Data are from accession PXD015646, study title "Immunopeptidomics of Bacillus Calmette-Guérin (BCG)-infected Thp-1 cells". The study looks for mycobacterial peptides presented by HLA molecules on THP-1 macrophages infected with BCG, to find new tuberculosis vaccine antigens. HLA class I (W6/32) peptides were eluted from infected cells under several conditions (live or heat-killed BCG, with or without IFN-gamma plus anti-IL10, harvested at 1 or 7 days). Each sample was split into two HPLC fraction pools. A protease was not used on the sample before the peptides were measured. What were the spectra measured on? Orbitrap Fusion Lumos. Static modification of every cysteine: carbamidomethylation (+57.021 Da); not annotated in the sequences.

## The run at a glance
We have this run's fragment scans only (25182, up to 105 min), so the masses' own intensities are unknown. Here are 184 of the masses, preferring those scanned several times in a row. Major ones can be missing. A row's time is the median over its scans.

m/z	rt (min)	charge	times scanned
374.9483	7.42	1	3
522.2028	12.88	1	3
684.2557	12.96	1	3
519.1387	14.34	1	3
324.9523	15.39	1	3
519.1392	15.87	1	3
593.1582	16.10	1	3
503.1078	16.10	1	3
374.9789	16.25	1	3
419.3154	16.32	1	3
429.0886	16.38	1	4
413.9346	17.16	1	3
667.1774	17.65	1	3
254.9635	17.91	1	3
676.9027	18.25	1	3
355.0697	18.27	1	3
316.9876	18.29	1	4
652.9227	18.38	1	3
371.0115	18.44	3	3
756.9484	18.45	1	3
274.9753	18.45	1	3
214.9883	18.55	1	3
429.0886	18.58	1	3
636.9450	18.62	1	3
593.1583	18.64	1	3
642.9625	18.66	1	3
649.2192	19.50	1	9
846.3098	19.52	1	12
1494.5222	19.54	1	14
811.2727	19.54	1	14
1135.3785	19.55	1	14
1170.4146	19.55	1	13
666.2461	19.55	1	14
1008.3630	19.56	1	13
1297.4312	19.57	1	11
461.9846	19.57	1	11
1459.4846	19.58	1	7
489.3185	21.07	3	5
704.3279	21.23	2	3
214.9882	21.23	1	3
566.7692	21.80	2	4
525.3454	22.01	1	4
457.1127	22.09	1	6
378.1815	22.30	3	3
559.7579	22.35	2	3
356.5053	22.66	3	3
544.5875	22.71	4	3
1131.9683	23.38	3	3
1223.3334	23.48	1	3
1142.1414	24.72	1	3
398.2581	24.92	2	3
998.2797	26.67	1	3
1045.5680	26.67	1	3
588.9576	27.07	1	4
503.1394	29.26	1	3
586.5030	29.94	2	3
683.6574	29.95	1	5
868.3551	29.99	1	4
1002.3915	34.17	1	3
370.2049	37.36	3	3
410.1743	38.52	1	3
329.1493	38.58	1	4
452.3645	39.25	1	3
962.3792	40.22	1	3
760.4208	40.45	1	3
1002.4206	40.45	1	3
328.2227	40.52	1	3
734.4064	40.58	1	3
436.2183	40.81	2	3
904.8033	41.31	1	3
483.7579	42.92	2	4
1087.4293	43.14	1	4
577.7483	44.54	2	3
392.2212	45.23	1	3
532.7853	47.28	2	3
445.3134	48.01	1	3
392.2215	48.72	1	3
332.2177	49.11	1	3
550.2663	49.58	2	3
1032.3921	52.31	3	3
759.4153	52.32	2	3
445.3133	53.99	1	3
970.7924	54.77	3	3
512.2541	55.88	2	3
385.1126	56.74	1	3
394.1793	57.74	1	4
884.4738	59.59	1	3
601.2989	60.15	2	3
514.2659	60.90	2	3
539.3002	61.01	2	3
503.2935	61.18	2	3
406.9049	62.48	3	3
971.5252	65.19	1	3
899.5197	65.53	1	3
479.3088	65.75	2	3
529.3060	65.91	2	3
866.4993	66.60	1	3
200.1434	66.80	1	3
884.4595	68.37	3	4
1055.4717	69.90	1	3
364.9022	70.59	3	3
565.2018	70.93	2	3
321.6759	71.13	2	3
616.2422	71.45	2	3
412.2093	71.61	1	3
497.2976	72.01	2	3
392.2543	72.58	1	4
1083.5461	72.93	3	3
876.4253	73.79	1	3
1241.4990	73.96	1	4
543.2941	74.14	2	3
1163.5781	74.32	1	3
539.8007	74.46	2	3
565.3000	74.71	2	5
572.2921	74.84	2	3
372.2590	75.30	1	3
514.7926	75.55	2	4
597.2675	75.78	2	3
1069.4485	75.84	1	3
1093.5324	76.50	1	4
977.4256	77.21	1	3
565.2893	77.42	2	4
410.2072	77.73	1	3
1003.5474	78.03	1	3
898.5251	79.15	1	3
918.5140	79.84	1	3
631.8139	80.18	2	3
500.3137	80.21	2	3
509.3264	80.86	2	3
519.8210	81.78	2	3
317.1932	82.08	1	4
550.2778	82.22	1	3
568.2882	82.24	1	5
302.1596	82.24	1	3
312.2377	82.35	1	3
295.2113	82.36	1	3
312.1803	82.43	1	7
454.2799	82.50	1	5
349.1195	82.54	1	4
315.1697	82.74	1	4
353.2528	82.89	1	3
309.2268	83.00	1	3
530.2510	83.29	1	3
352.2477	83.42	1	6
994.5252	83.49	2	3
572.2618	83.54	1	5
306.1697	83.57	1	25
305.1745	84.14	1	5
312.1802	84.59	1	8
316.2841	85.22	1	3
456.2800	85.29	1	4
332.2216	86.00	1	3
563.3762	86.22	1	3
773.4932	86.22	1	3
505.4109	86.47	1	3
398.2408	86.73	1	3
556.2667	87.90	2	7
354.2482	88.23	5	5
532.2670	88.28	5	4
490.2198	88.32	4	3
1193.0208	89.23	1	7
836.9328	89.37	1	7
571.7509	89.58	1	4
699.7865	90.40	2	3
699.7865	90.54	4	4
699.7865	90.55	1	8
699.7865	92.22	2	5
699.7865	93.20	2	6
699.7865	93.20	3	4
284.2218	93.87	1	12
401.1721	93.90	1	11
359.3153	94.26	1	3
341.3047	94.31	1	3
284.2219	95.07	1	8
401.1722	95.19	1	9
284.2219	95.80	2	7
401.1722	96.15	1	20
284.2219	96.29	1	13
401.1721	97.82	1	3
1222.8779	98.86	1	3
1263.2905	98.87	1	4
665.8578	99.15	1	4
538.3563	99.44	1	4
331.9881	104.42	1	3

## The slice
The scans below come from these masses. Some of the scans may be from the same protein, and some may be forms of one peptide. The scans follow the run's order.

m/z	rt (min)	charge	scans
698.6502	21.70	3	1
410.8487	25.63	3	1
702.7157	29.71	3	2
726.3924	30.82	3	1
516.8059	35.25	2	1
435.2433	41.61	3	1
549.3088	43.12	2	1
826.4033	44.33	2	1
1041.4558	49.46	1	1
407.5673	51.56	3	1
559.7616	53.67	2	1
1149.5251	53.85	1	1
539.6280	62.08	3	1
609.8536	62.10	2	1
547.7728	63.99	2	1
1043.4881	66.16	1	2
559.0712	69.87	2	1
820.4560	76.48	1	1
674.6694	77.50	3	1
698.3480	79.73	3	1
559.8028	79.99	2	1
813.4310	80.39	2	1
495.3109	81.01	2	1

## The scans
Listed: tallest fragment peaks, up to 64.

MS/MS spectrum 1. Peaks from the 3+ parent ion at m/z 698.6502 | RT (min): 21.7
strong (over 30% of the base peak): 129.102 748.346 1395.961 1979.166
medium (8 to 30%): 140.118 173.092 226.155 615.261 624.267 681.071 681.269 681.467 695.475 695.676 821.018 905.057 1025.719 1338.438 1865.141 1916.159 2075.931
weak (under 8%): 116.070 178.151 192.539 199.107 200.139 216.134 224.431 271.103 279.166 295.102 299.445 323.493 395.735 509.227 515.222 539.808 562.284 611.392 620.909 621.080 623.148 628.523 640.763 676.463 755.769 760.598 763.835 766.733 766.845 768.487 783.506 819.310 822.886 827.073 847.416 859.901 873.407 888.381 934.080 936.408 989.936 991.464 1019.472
What each peak is: 116.07 is y(1) +P; 173.09 is y(2) +G; 562.28 is y(6); 748.35 is y(8) +GE; 847.42 is y(9) +V; 991.46 is y(11) +GS; 859.90 is y(19)(2+); 624.27 is b(15)(2+); 989.94 is b(23)(2+); 822.89 is y(18)-NH3(2+); 271.10 is b(4)-H2O; 615.26 is b(15)-H2O(2+); 888.38 is b(21)-H2O(2+)
Top candidate: GGSSSGGHKSSSSGSVGESSSKGP, probable, 90%

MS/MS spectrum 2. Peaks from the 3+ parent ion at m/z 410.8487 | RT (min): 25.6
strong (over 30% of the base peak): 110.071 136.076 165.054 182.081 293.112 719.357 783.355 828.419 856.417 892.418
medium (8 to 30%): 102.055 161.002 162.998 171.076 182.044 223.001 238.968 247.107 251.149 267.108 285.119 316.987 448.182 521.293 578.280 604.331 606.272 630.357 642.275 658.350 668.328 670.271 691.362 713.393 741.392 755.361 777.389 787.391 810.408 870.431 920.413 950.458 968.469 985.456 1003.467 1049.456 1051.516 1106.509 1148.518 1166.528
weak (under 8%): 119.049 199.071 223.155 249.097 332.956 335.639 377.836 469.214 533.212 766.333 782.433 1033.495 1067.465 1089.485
What each peak is: 182.08 is y(1) +Y; 448.18 is y(3) +HE; 968.47 is y(7); 533.21 is b(4); 267.11 is b(4)(2+); 670.27 is b(5) +H; 335.64 is b(5)(2+); 783.36 is b(6) +L; 920.41 is b(7) +H; 1049.46 is b(8) +E; 293.11 is y(2)-H2O; 950.46 is y(7)-H2O; 199.07 is b(2)-CH4SO; 469.21 is b(4)-CH4SO; 606.27 is b(5)-CH4SO; 719.36 is b(6)-CH4SO; 766.33 is b(6)-NH3; 856.42 is b(7)-CH4SO; 985.46 is b(8)-CH4SO; 642.28 is a(5); 755.36 is a(6); 892.42 is a(7); 521.29 is NRHL internal; 102.06 is imm E; 110.07 is imm H; 136.08 is imm Y
Top candidate: DM(+15.99)NRHLHEY, secure, 99%

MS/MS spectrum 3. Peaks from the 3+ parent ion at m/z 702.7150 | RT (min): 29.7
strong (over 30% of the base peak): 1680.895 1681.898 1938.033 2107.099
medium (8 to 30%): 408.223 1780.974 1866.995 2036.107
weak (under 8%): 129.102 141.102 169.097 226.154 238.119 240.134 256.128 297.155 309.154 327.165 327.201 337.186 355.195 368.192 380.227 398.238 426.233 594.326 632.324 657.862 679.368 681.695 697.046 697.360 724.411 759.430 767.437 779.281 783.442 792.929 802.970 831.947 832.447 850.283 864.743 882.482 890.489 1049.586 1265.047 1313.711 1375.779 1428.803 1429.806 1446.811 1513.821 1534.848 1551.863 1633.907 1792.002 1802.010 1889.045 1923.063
What each peak is: 632.32 is y(6); 1313.71 is y(12); 1680.90 is y(16); 1867.00 is y(18) +SV; 1938.03 is y(19) +A; 169.10 is b(2) +AP; 240.13 is b(3) +A; 327.17 is b(4) +S; 426.23 is b(5) +V; 594.33 is b(7) +PA; 831.95 is y(16)-H2O(2+); 832.45 is y(16)-NH3(2+); 309.15 is b(4)-H2O; 408.22 is b(5)-H2O; 141.10 is a(2); 398.24 is a(5); 238.12 is PAS-H2O internal; 256.13 is PAS internal; 297.16 is PAQ internal; 327.20 is PTK internal; 355.20 is PASV internal; 368.19 is PAQA internal; 1681.90 is y(16) 13C
Top candidate: APASVPAQAPKRTQAPTKASE, probable, 90%

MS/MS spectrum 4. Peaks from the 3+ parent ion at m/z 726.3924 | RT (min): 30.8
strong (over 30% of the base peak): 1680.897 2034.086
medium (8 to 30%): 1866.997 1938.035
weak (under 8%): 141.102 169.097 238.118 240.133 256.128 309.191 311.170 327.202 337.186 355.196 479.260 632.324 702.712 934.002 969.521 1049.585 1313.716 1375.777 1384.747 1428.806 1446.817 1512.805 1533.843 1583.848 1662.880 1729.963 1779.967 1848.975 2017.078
Against scan 3, this peptide measures about 71.03 Da heavier. Shared peaks include that scan's y(6), y(12), y(16), y(18) and y(19). Shifted by that mass: that scan's b(2) to 240.13 (b(3) here), b(3) to 311.17 (b(4) here).
What each peak is: 632.32 is y(6); 1313.72 is y(12); 1384.75 is y(13) +A; 1512.81 is y(14) +Q; 1583.85 is y(15) +A; 1680.90 is y(16) +P; 1779.97 is y(17) +V; 1867.00 is y(18) +S; 934.00 is y(18)(2+); 1938.04 is y(19) +A; 969.52 is y(19)(2+); 702.71 is y(21)(3+) +AP; 240.13 is b(3) +AAP; 311.17 is b(4) +A; 1662.88 is y(16)-H2O; 1848.98 is y(18)-H2O; 2017.08 is y(20)-H2O; 479.26 is b(6)-H2O; 141.10 is AP-CO internal; 169.10 is AP internal; 238.12 is PAS-H2O internal; 256.13 is PAS internal; 309.19 is PTK-H2O internal; 327.20 is PTK internal; 355.20 is PASV internal
Top candidate: AAPASVPAQAPKRTQAPTKASE, probable, 90%

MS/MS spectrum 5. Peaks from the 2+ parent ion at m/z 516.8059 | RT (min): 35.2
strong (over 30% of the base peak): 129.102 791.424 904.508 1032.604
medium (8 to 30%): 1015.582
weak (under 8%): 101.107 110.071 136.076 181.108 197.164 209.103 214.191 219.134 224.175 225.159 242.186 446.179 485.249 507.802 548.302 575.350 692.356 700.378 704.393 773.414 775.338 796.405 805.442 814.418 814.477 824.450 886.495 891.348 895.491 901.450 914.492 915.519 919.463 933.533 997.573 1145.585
What each peak is: 219.13 is y(2) +TV; 575.35 is y(5) +SLR; 704.39 is y(6) +E; 791.42 is y(7) +S; 904.51 is y(8) +I; 242.19 is b(2) +KI; 814.48 is b(7); 915.52 is b(8) +T; 773.41 is y(7)-H2O; 886.50 is y(8)-H2O; 224.18 is b(2)-H2O; 225.16 is b(2)-NH3; 101.11 is a(1); 214.19 is a(2); 507.80 is parent-H2O(2+); 1032.60 is parent
Top candidate: KISESLRTV, secure, 99%

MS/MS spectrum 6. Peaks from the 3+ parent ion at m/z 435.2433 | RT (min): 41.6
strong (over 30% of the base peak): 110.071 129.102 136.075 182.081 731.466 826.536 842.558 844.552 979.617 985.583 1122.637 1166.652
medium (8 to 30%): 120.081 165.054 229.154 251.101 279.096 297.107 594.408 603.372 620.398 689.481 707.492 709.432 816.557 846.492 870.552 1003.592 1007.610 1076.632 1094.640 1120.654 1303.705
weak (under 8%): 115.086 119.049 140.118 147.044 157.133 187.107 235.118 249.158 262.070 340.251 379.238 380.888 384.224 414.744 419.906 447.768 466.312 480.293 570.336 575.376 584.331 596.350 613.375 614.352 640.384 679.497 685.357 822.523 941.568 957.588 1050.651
What each peak is: 182.08 is y(1) +Y; 297.11 is y(2) +D; 1166.65 is y(9); 235.12 is b(2) +HP; 603.37 is b(5) +RIV; 731.47 is b(6) +K; 844.55 is b(7) +L; 1007.61 is b(8) +Y; 1122.64 is b(9) +D; 279.10 is y(2)-H2O; 187.11 is b(3)-H2O(2+); 826.54 is b(7)-H2O; 575.38 is a(5); 816.56 is a(7); 979.62 is a(8); 1094.64 is a(9); 1303.71 is parent; 466.31 is PRIV internal; 594.41 is PRIVK internal; 707.49 is PRIVKL internal; 110.07 is imm H; 136.08 is imm Y
Top candidate: HPRIVKLYDY, secure, 99%

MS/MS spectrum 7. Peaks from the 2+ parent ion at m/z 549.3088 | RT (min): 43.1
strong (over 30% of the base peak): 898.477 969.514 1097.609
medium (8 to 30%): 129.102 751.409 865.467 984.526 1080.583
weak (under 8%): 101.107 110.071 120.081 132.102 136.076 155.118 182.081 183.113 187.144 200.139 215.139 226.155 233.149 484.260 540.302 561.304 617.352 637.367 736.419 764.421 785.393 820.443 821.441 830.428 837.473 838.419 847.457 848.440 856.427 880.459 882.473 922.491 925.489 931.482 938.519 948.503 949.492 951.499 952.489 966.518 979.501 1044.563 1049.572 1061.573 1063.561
What each peak is: 132.10 is y(1) +L; 233.15 is y(2) +T; 637.37 is y(5) +RFT; 751.41 is y(6) +N; 898.48 is y(7) +F; 969.51 is y(8) +A; 200.14 is b(2) +KA; 617.35 is b(5) +FNR; 764.42 is b(6) +F; 865.47 is b(7) +T; 966.52 is b(8) +T; 215.14 is y(2)-H2O; 880.46 is y(7)-H2O; 951.50 is y(8)-H2O; 952.49 is y(8)-NH3; 183.11 is b(2)-NH3; 847.46 is b(7)-H2O; 848.44 is b(7)-NH3; 948.50 is b(8)-H2O; 949.49 is b(8)-NH3; 101.11 is a(1); 736.42 is a(6); 837.47 is a(7); 938.52 is a(8); 540.30 is parent-H2O(2+); 1097.61 is parent; 120.08 is imm F
Top candidate: KAFNRFTTL, secure, 99%

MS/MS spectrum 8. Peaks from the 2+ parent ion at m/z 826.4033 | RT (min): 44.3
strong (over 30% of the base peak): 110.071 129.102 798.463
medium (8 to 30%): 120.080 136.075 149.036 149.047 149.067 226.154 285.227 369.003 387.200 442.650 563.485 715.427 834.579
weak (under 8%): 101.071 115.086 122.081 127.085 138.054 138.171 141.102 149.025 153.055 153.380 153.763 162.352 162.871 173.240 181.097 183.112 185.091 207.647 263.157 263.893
What each peak is: -
Top candidate: no reliable match

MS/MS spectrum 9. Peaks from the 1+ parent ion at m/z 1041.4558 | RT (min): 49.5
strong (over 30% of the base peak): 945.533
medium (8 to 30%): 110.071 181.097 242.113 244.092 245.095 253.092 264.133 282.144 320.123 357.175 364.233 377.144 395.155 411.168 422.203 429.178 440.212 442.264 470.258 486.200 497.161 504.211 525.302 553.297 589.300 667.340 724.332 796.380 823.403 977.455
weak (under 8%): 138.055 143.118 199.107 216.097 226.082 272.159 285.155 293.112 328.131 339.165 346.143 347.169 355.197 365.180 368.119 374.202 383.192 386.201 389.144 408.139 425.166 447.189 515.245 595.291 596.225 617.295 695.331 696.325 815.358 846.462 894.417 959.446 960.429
What each peak is: 425.17 is y(3) +NEY; 696.33 is y(6) +TGI; 894.42 is y(8) +PT; 245.10 is b(2) +M(+15.99)P; 346.14 is b(3) +T; 447.19 is b(4) +T; 504.21 is b(5) +G; 617.30 is b(6) +I; 293.11 is y(2)-H2O; 181.10 is b(2)-CH4SO; 282.14 is b(3)-CH4SO; 383.19 is b(4)-CH4SO; 429.18 is b(4)-H2O; 440.21 is b(5)-CH4SO; 486.20 is b(5)-H2O; 553.30 is b(6)-CH4SO; 667.34 is b(7)-CH4SO; 796.38 is b(8)-CH4SO; 589.30 is a(6); 977.46 is parent-CH4SO
Top candidate: M(+15.99)PTTGINEY, probable, 90%

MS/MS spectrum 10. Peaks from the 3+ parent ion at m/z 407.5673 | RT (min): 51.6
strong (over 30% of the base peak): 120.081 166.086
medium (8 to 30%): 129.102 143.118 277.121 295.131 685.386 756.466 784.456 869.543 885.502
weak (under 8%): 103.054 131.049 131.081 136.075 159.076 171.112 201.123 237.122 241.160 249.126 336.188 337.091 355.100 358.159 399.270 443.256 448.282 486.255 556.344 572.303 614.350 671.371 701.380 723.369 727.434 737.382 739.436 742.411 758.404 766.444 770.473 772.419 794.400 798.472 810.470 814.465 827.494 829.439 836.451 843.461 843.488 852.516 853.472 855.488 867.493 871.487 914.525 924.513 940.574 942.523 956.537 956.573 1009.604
What each peak is: 166.09 is y(1) +F; 237.12 is y(2) +A; 171.11 is b(2) +VA; 556.34 is b(5) +KKE; 671.37 is b(6) +D; 336.19 is b(6)(2+); 784.46 is b(7) +L; 766.44 is b(7)-H2O; 143.12 is a(2); 131.08 is SA-CO internal; 159.08 is SA internal; 201.12 is IS internal; 358.16 is EDL internal; 486.26 is KEDL internal; 120.08 is imm F
Top candidate: VAKKEDLISAF, secure, 98%

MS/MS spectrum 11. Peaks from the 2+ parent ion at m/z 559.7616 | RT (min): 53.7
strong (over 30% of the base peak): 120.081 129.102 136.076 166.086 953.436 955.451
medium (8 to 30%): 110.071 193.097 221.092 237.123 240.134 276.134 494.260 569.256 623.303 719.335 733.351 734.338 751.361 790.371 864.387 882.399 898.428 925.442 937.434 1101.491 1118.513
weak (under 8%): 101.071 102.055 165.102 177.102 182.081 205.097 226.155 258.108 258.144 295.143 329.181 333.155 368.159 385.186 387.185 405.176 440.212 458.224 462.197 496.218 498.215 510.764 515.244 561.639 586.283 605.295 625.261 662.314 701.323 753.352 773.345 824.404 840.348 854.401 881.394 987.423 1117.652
What each peak is: 166.09 is y(1) +F; 237.12 is y(2) +A; 494.26 is y(4) +KE; 623.30 is y(5) +E; 751.36 is y(6) +Q; 898.43 is y(7) +F; 955.45 is y(8) +G; 221.09 is b(2) +YG; 368.16 is b(3) +F; 496.22 is b(4) +Q; 625.26 is b(5) +E; 753.35 is b(6) +K; 882.40 is b(7) +E; 953.44 is b(8) +A; 605.30 is y(5)-H2O; 733.35 is y(6)-H2O; 734.34 is y(6)-NH3; 881.39 is y(7)-NH3; 937.43 is y(8)-H2O; 864.39 is b(7)-H2O; 193.10 is a(2); 854.40 is a(7); 925.44 is a(8); 1118.51 is parent; 177.10 is GF-CO internal; 205.10 is GF internal; 240.13 is EK-H2O internal; 258.11 is QE internal; 258.14 is EK internal; 276.13 is FQ internal; 329.18 is KEA internal; 333.16 is GFQ internal; 387.19 is EKE internal; 405.18 is FQE internal; 458.22 is EKEA internal; 462.20 is GFQE internal; 515.24 is QEKE internal; 101.07 is imm Q; 102.06 is imm E; 120.08 is imm F; 136.08 is imm Y
Top candidate: YGFQEKEAF, secure, 99%

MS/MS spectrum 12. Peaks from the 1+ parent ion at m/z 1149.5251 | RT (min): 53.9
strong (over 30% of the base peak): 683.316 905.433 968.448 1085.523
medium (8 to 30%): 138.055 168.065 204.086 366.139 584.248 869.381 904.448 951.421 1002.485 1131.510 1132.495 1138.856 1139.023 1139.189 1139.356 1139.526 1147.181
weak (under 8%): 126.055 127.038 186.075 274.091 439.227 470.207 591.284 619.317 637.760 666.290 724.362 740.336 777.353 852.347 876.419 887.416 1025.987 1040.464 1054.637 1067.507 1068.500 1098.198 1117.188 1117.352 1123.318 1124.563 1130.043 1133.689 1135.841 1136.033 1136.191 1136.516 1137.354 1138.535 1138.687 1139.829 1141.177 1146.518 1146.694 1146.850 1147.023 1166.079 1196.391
What each peak is: 905.43 is y(8); 1002.49 is y(9) +P; 470.21 is b(4); 584.25 is b(5) +N; 683.32 is b(6) +V; 740.34 is b(7) +G; 869.38 is b(8) +E; 968.45 is b(9) +V; 887.42 is y(8)-H2O; 619.32 is b(6)-CH4SO; 666.29 is b(6)-NH3; 852.35 is b(8)-NH3; 904.45 is b(9)-CH4SO; 951.42 is b(9)-NH3; 1085.52 is parent-CH4SO; 1131.51 is parent-H2O; 1132.50 is parent-NH3; 439.23 is PQNV internal
Top candidate: M(+15.99)PPQNVGEVY, secure, 99%

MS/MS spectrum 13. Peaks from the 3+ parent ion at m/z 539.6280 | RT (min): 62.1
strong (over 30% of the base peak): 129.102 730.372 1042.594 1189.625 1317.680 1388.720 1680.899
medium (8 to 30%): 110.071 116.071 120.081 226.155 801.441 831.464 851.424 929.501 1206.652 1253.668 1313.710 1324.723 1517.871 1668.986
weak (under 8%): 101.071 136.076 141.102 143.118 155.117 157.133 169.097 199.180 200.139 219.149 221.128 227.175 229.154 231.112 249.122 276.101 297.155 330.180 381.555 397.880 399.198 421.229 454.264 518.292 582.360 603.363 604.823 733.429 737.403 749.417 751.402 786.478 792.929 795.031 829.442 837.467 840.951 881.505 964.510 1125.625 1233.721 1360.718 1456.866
What each peak is: 116.07 is y(1) +P; 229.15 is y(2) +L; 929.50 is b(8); 1042.59 is b(9) +L; 1189.63 is b(10) +M(+15.99); 1317.68 is b(11) +Q; 1388.72 is b(12) +A; 751.40 is b(13)(2+) +L; 1125.63 is b(10)-CH4SO; 1324.72 is b(12)-CH4SO; 1360.72 is a(12); 518.29 is parent-CH4SO(3+); 101.07 is imm Q
Top candidate: KMRMATPLLM(+15.99)QALP, secure, 98%

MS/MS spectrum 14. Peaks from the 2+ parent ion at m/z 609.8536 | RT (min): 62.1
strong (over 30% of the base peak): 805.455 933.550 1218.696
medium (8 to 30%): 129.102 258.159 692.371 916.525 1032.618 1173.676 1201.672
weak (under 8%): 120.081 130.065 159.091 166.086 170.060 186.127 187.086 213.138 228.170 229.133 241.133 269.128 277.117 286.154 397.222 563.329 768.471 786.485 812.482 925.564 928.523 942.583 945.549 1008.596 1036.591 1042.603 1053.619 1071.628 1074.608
What each peak is: 166.09 is y(1) +F; 563.33 is y(4) +RIQ; 692.37 is y(5) +E; 805.46 is y(6) +L; 933.55 is y(7) +K; 1032.62 is y(8) +V; 286.15 is b(2) +WV; 812.48 is b(6); 925.56 is b(7) +I; 1053.62 is b(8) +Q; 277.12 is y(2)-NH3; 916.53 is y(7)-NH3; 397.22 is b(3)-NH3; 1036.59 is b(8)-NH3; 258.16 is a(2); 1218.70 is parent; 228.17 is VK internal; 120.08 is imm F; 159.09 is imm W
Top candidate: WVKLERIQF, secure, 99%

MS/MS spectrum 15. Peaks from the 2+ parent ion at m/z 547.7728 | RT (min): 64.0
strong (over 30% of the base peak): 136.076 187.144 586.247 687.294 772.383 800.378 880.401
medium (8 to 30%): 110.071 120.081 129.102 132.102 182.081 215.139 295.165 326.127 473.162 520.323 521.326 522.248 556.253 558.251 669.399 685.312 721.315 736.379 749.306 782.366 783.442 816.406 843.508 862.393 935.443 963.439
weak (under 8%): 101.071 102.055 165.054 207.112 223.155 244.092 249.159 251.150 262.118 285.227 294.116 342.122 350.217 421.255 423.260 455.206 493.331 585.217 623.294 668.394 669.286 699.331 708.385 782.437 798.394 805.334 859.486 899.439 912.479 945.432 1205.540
What each peak is: 132.10 is y(1) +L; 295.17 is y(2) +Y; 880.40 is y(7); 215.14 is b(2) +TL; 556.25 is b(5) +M(+15.99)GH; 687.29 is b(6) +M; 800.38 is b(7) +L; 963.44 is b(8) +Y; 816.41 is y(7)-CH4SO; 623.29 is b(6)-CH4SO; 669.29 is b(6)-H2O; 736.38 is b(7)-CH4SO; 782.37 is b(7)-H2O; 899.44 is b(8)-CH4SO; 945.43 is b(8)-H2O; 187.14 is a(2); 772.38 is a(7); 935.44 is a(8); 326.13 is GHM internal; 342.12 is M(+15.99)GH internal; 455.21 is LM(+15.99)GH internal; 473.16 is M(+15.99)GHM internal; 110.07 is imm H; 136.08 is imm Y
Top candidate: TLM(+15.99)GHMLYL, favoured, 80%; alternatively TLMGHM(+15.99)LYL, outside chance, 20%
The doubt is over which residue is modified.

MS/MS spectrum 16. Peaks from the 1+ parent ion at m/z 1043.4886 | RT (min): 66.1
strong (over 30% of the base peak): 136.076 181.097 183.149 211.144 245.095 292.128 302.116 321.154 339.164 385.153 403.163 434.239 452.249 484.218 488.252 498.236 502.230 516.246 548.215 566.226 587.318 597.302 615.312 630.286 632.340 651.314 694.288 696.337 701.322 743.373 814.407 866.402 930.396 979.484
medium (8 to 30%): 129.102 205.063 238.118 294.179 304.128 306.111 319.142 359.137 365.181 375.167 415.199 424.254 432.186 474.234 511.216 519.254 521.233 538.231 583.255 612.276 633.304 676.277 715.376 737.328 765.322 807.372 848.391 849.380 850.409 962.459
What each peak is: 365.18 is y(3) +QAF; 930.40 is y(8); 211.14 is b(2) +LP; 415.20 is b(4) +M(+15.99)G; 516.25 is b(5) +T; 807.37 is b(7) +YQ; 511.22 is y(4)-NH3; 866.40 is y(8)-CH4SO; 294.18 is b(3)-CH4SO; 452.25 is b(5)-CH4SO; 498.24 is b(5)-H2O; 615.31 is b(6)-CH4SO; 743.37 is b(7)-CH4SO; 814.41 is b(8)-CH4SO; 183.15 is a(2); 488.25 is a(5); 979.48 is parent-CH4SO; 136.08 is imm Y
Top candidate: LPM(+15.99)GTYQAF, secure, 99%

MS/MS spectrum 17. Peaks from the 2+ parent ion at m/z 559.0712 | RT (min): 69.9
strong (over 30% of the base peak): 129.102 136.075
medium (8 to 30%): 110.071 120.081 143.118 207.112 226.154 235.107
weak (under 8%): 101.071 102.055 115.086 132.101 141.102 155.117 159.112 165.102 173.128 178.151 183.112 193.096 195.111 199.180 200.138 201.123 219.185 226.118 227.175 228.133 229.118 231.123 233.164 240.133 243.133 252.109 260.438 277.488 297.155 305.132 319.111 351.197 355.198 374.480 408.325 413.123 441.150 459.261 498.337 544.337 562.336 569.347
What each peak is: -
Top candidate: no reliable match

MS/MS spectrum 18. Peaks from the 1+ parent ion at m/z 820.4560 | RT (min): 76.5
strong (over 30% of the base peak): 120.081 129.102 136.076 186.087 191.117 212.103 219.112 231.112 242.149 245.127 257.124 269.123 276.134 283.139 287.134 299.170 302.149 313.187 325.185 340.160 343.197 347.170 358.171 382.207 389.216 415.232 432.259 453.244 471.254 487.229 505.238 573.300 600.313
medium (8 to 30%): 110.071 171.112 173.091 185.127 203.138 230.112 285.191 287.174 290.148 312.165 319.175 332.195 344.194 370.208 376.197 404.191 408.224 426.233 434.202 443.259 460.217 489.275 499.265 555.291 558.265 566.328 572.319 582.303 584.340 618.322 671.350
What each peak is: 203.14 is y(2) +AL; 219.11 is b(2) +FA; 332.20 is b(3) +L; 389.22 is b(4) +G; 618.32 is b(7) +AGT; 185.13 is y(2)-H2O; 343.20 is y(4)-H2O; 471.25 is y(6)-H2O; 584.34 is y(7)-H2O; 499.27 is b(6)-H2O; 600.31 is b(7)-H2O; 671.35 is b(8)-H2O; 191.12 is a(2); 186.09 is GAG internal; 212.10 is AGT-H2O internal; 230.11 is AGT internal; 242.15 is ALG internal; 287.13 is GAGT internal; 299.17 is LGAG internal; 313.19 is ALGA internal; 120.08 is imm F
Top candidate: FALGAGTAL, probable, 90%; alternatively ATGLGAFLA, outside chance, 5%
More than one sequence is compatible with the scan.

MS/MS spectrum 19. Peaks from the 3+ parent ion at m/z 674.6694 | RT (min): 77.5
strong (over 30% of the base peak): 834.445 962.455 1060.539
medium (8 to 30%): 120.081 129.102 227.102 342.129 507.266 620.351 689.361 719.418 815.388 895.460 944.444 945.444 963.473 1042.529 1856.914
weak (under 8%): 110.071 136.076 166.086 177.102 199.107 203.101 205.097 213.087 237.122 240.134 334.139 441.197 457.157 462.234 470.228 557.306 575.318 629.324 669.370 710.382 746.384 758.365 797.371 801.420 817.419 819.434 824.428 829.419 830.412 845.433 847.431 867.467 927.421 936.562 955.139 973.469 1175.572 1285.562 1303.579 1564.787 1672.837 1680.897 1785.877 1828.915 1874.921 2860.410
What each peak is: 166.09 is y(1) +F; 237.12 is y(2) +A; 507.27 is y(4) +RN; 620.35 is y(5) +I; 719.42 is y(6) +V; 834.45 is y(7) +D; 1060.54 is y(9) +PE; 1175.57 is y(10) +D; 1874.92 is y(17); 205.10 is b(2) +FG; 334.14 is b(3) +E; 462.23 is b(4) +K; 575.32 is b(5) +L; 689.36 is b(6) +N; 746.38 is b(7) +G; 847.43 is b(8) +T; 962.46 is b(9) +D; 1303.58 is b(12) +PED; 758.37 is b(14)(2+) +VI; 1785.88 is b(16) +RN; 1856.91 is b(17) +A; 817.42 is y(7)-NH3; 1042.53 is y(9)-H2O; 557.31 is b(5)-H2O; 829.42 is b(8)-H2O; 944.44 is b(9)-H2O; 1285.56 is b(12)-H2O; 177.10 is a(2); 819.43 is a(8); 1828.92 is a(17); 199.11 is PE-CO internal; 213.09 is DP internal; 227.10 is PE internal; 342.13 is DPE internal; 441.20 is PEDV internal; 457.16 is DPED internal; 710.38 is PEDVIR internal; 120.08 is imm F; 945.44 is b(9)-H2O 13C
Top candidate: FGEKLNGTDPEDVIRNAF, secure, 99%

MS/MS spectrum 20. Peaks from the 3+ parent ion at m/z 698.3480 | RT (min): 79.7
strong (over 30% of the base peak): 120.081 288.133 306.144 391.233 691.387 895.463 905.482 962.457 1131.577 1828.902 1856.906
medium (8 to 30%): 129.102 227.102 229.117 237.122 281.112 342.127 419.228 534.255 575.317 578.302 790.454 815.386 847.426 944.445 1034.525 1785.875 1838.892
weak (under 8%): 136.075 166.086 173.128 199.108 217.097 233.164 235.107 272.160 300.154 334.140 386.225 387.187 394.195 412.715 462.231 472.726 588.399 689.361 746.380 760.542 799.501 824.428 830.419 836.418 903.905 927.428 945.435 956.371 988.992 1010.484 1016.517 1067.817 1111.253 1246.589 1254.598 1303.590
Against scan 19, this peptide measures about 71.04 Da heavier. Recurring here: scan 19's b(5), b(6), b(7), b(8), b(9), b(12), b(16) and b(17). Shifted by that mass: that scan's y(1) to 237.12 (y(2) here), y(4) to 578.30 (y(5) here), y(5) to 691.39 (y(6) here), y(6) to 790.45 (y(7) here), y(7) to 905.48 (y(8) here).
What each peak is: 237.12 is y(2) +FA; 578.30 is y(5) +RNA; 691.39 is y(6) +I; 790.45 is y(7) +V; 905.48 is y(8) +D; 1034.53 is y(9) +E; 1131.58 is y(10) +P; 334.14 is b(3) +FGE; 462.23 is b(4) +K; 575.32 is b(5) +L; 689.36 is b(6) +N; 746.38 is b(7) +G; 847.43 is b(8) +T; 962.46 is b(9) +D; 1303.59 is b(12) +PED; 836.42 is b(15)(2+) +VIR; 1785.88 is b(16) +N; 1856.91 is b(17) +A; 1016.52 is y(9)-H2O; 944.45 is b(9)-H2O; 945.44 is b(9)-NH3; 472.73 is b(9)-H2O(2+); 1838.89 is b(17)-H2O; 306.14 is a(3); 1828.90 is a(17); 199.11 is PE-CO internal; 227.10 is PE internal; 342.13 is DPE internal; 120.08 is imm F
Top candidate: FGEKLNGTDPEDVIRNAFA, secure, 99%

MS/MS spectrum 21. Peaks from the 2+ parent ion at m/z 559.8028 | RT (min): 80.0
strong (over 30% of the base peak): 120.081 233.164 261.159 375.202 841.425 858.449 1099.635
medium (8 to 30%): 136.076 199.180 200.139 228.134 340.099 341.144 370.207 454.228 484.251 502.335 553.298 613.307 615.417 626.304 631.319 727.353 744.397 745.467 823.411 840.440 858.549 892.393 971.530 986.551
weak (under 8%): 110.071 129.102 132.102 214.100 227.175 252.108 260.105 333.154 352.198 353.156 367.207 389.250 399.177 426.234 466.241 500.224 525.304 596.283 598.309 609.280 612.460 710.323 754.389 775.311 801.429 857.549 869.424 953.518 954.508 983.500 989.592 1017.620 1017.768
What each peak is: 132.10 is y(1) +L; 370.21 is y(3) +HT; 484.25 is y(4) +N; 631.32 is y(5) +F; 744.40 is y(6) +L; 858.45 is y(7) +N; 971.53 is y(8) +L; 261.16 is b(2) +FL; 375.20 is b(3) +N; 352.20 is y(3)-H2O; 466.24 is y(4)-H2O; 613.31 is y(5)-H2O; 840.44 is y(7)-H2O; 841.43 is y(7)-NH3; 953.52 is y(8)-H2O; 954.51 is y(8)-NH3; 869.42 is b(7)-NH3; 233.16 is a(2); 200.14 is LN-CO internal; 228.13 is LN internal; 252.11 is NH internal; 353.16 is NHT internal; 399.18 is FNH internal; 500.22 is FNHT internal; 110.07 is imm H; 120.08 is imm F
Top candidate: FLNLFNHTL, secure, 99%

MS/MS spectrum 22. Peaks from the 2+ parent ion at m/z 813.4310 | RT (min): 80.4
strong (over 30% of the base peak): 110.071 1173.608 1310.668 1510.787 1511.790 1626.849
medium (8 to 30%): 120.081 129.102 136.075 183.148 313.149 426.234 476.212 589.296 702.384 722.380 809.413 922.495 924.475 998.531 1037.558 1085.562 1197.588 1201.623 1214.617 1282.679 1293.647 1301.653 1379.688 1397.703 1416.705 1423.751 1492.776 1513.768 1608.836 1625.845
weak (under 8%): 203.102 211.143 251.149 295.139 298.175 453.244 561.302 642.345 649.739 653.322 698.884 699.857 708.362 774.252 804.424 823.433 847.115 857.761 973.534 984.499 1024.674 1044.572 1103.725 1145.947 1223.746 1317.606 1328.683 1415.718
What each peak is: 203.10 is y(2) +SP; 453.24 is y(4) +HL; 653.32 is y(6) +AE; 823.43 is y(8) +GL; 924.48 is y(9) +T; 1037.56 is y(10) +I; 1328.68 is y(12) +QY; 1415.72 is y(13) +S; 708.36 is y(13)(2+); 211.14 is b(2) +LP; 298.18 is b(3) +S; 426.23 is b(4) +Q; 589.30 is b(5) +Y; 702.38 is b(6) +I; 973.53 is b(9) +TGL; 1044.57 is b(10) +A; 1173.61 is b(11) +E; 1310.67 is b(12) +H; 1423.75 is b(13) +L; 1510.79 is b(14) +S; 1397.70 is y(13)-H2O; 1293.65 is b(12)-NH3; 1492.78 is b(14)-H2O; 183.15 is a(2); 561.30 is a(5); 1282.68 is a(12); 804.42 is parent-H2O(2+); 1625.85 is parent; 251.15 is HL internal; 295.14 is PSQ-H2O internal; 313.15 is PSQ internal; 476.21 is PSQY internal; 110.07 is imm H; 136.08 is imm Y; 1511.79 is b(14) 13C; 1626.85 is parent 13C
Top candidate: LPSQYITGLAEHLSP, probable, 90%; alternatively PLSQYITGLAEHLSP, outside chance, 5%
The peaks leave doubt about the order of one residue pair.

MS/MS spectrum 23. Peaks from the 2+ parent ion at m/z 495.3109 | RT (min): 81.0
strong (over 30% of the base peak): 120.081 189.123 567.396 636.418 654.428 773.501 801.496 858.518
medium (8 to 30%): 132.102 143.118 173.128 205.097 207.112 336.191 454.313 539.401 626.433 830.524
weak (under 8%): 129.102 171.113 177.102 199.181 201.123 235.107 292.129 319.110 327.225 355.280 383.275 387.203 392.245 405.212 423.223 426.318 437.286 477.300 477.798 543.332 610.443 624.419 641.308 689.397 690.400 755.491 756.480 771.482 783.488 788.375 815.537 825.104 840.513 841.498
What each peak is: 132.10 is y(1) +L; 189.12 is y(2) +G; 336.19 is y(3) +F; 423.22 is y(4) +S; 383.28 is b(3) +RLI; 454.31 is b(4) +A; 567.40 is b(5) +L; 654.43 is b(6) +S; 801.50 is b(7) +F; 858.52 is b(8) +G; 171.11 is y(2)-H2O; 405.21 is y(4)-H2O; 437.29 is b(4)-NH3; 636.42 is b(6)-H2O; 783.49 is b(7)-H2O; 392.25 is b(7)-H2O(2+); 840.51 is b(8)-H2O; 841.50 is b(8)-NH3; 355.28 is a(3); 426.32 is a(4); 539.40 is a(5); 626.43 is a(6); 773.50 is a(7); 830.52 is a(8); 173.13 is LS-CO internal; 177.10 is FG-CO internal; 201.12 is LS internal; 205.10 is FG internal; 207.11 is SF-CO internal; 235.11 is SF internal; 292.13 is SFG internal; 120.08 is imm F
Top candidate: RLIALSFGL, secure, 99%

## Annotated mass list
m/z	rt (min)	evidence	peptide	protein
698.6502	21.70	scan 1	GGSSSGGHKSSSSGSVGESSSKGP	KRT10 (or a close relative), a contaminant
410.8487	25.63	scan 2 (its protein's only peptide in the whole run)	DM(+15.99)NRHLHEY	IFFO1 (or a close relative) (rests on one peptide)
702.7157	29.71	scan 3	APASVPAQAPKRTQAPTKASE	RPL29
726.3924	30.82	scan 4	AAPASVPAQAPKRTQAPTKASE	RPL29
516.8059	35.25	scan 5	KISESLRTV	UTRN
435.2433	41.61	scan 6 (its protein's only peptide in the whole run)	HPRIVKLYDY	TLK1 (or a close relative) (rests on one peptide)
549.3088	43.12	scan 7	KAFNRFTTL	ZNF141
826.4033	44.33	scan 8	not assigned	-
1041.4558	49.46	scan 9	M(+15.99)PTTGINEY	GNA15
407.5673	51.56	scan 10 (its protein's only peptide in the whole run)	VAKKEDLISAF	SBDS (rests on one peptide)
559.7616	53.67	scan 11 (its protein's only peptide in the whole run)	YGFQEKEAF	RNF25 (rests on one peptide)
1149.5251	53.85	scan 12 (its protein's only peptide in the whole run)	M(+15.99)PPQNVGEVY	ADSS2 (rests on one peptide)
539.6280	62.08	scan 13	KMRMATPLLM(+15.99)QALP	CD74
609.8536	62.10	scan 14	WVKLERIQF	DYNC1H1
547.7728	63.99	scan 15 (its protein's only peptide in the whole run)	TLM(+15.99)GHMLYL (site uncertain)	HBS1L (rests on one peptide)
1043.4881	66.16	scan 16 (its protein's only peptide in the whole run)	LPM(+15.99)GTYQAF	IST1 (rests on one peptide)
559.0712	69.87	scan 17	not assigned	-
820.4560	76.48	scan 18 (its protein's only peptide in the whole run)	FALGAGTAL	COQ7 (rests on one peptide)
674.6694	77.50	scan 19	FGEKLNGTDPEDVIRNAF	MYL12A (or a close relative)
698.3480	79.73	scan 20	FGEKLNGTDPEDVIRNAFA	MYL12A (or a close relative)
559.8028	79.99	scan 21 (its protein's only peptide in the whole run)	FLNLFNHTL	OSTM1 (rests on one peptide)
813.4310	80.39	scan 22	LPSQYITGLAEHLSP	GAA
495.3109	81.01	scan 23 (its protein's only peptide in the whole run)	RLIALSFGL	MFN2 (rests on one peptide)

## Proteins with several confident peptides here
- Scans 3 and 4: 2 peptides of Large ribosomal subunit protein eL29 (RPL29, P47914, Homo sapiens). These scans cover residues 138-159 of its 159 residues.
- Scans 19 and 20: 2 peptides of Myosin regulatory light chain 12A (MYL12A, P19105, Homo sapiens). These scans cover residues 89-107 of its 171 residues. Each could also come from a close relative.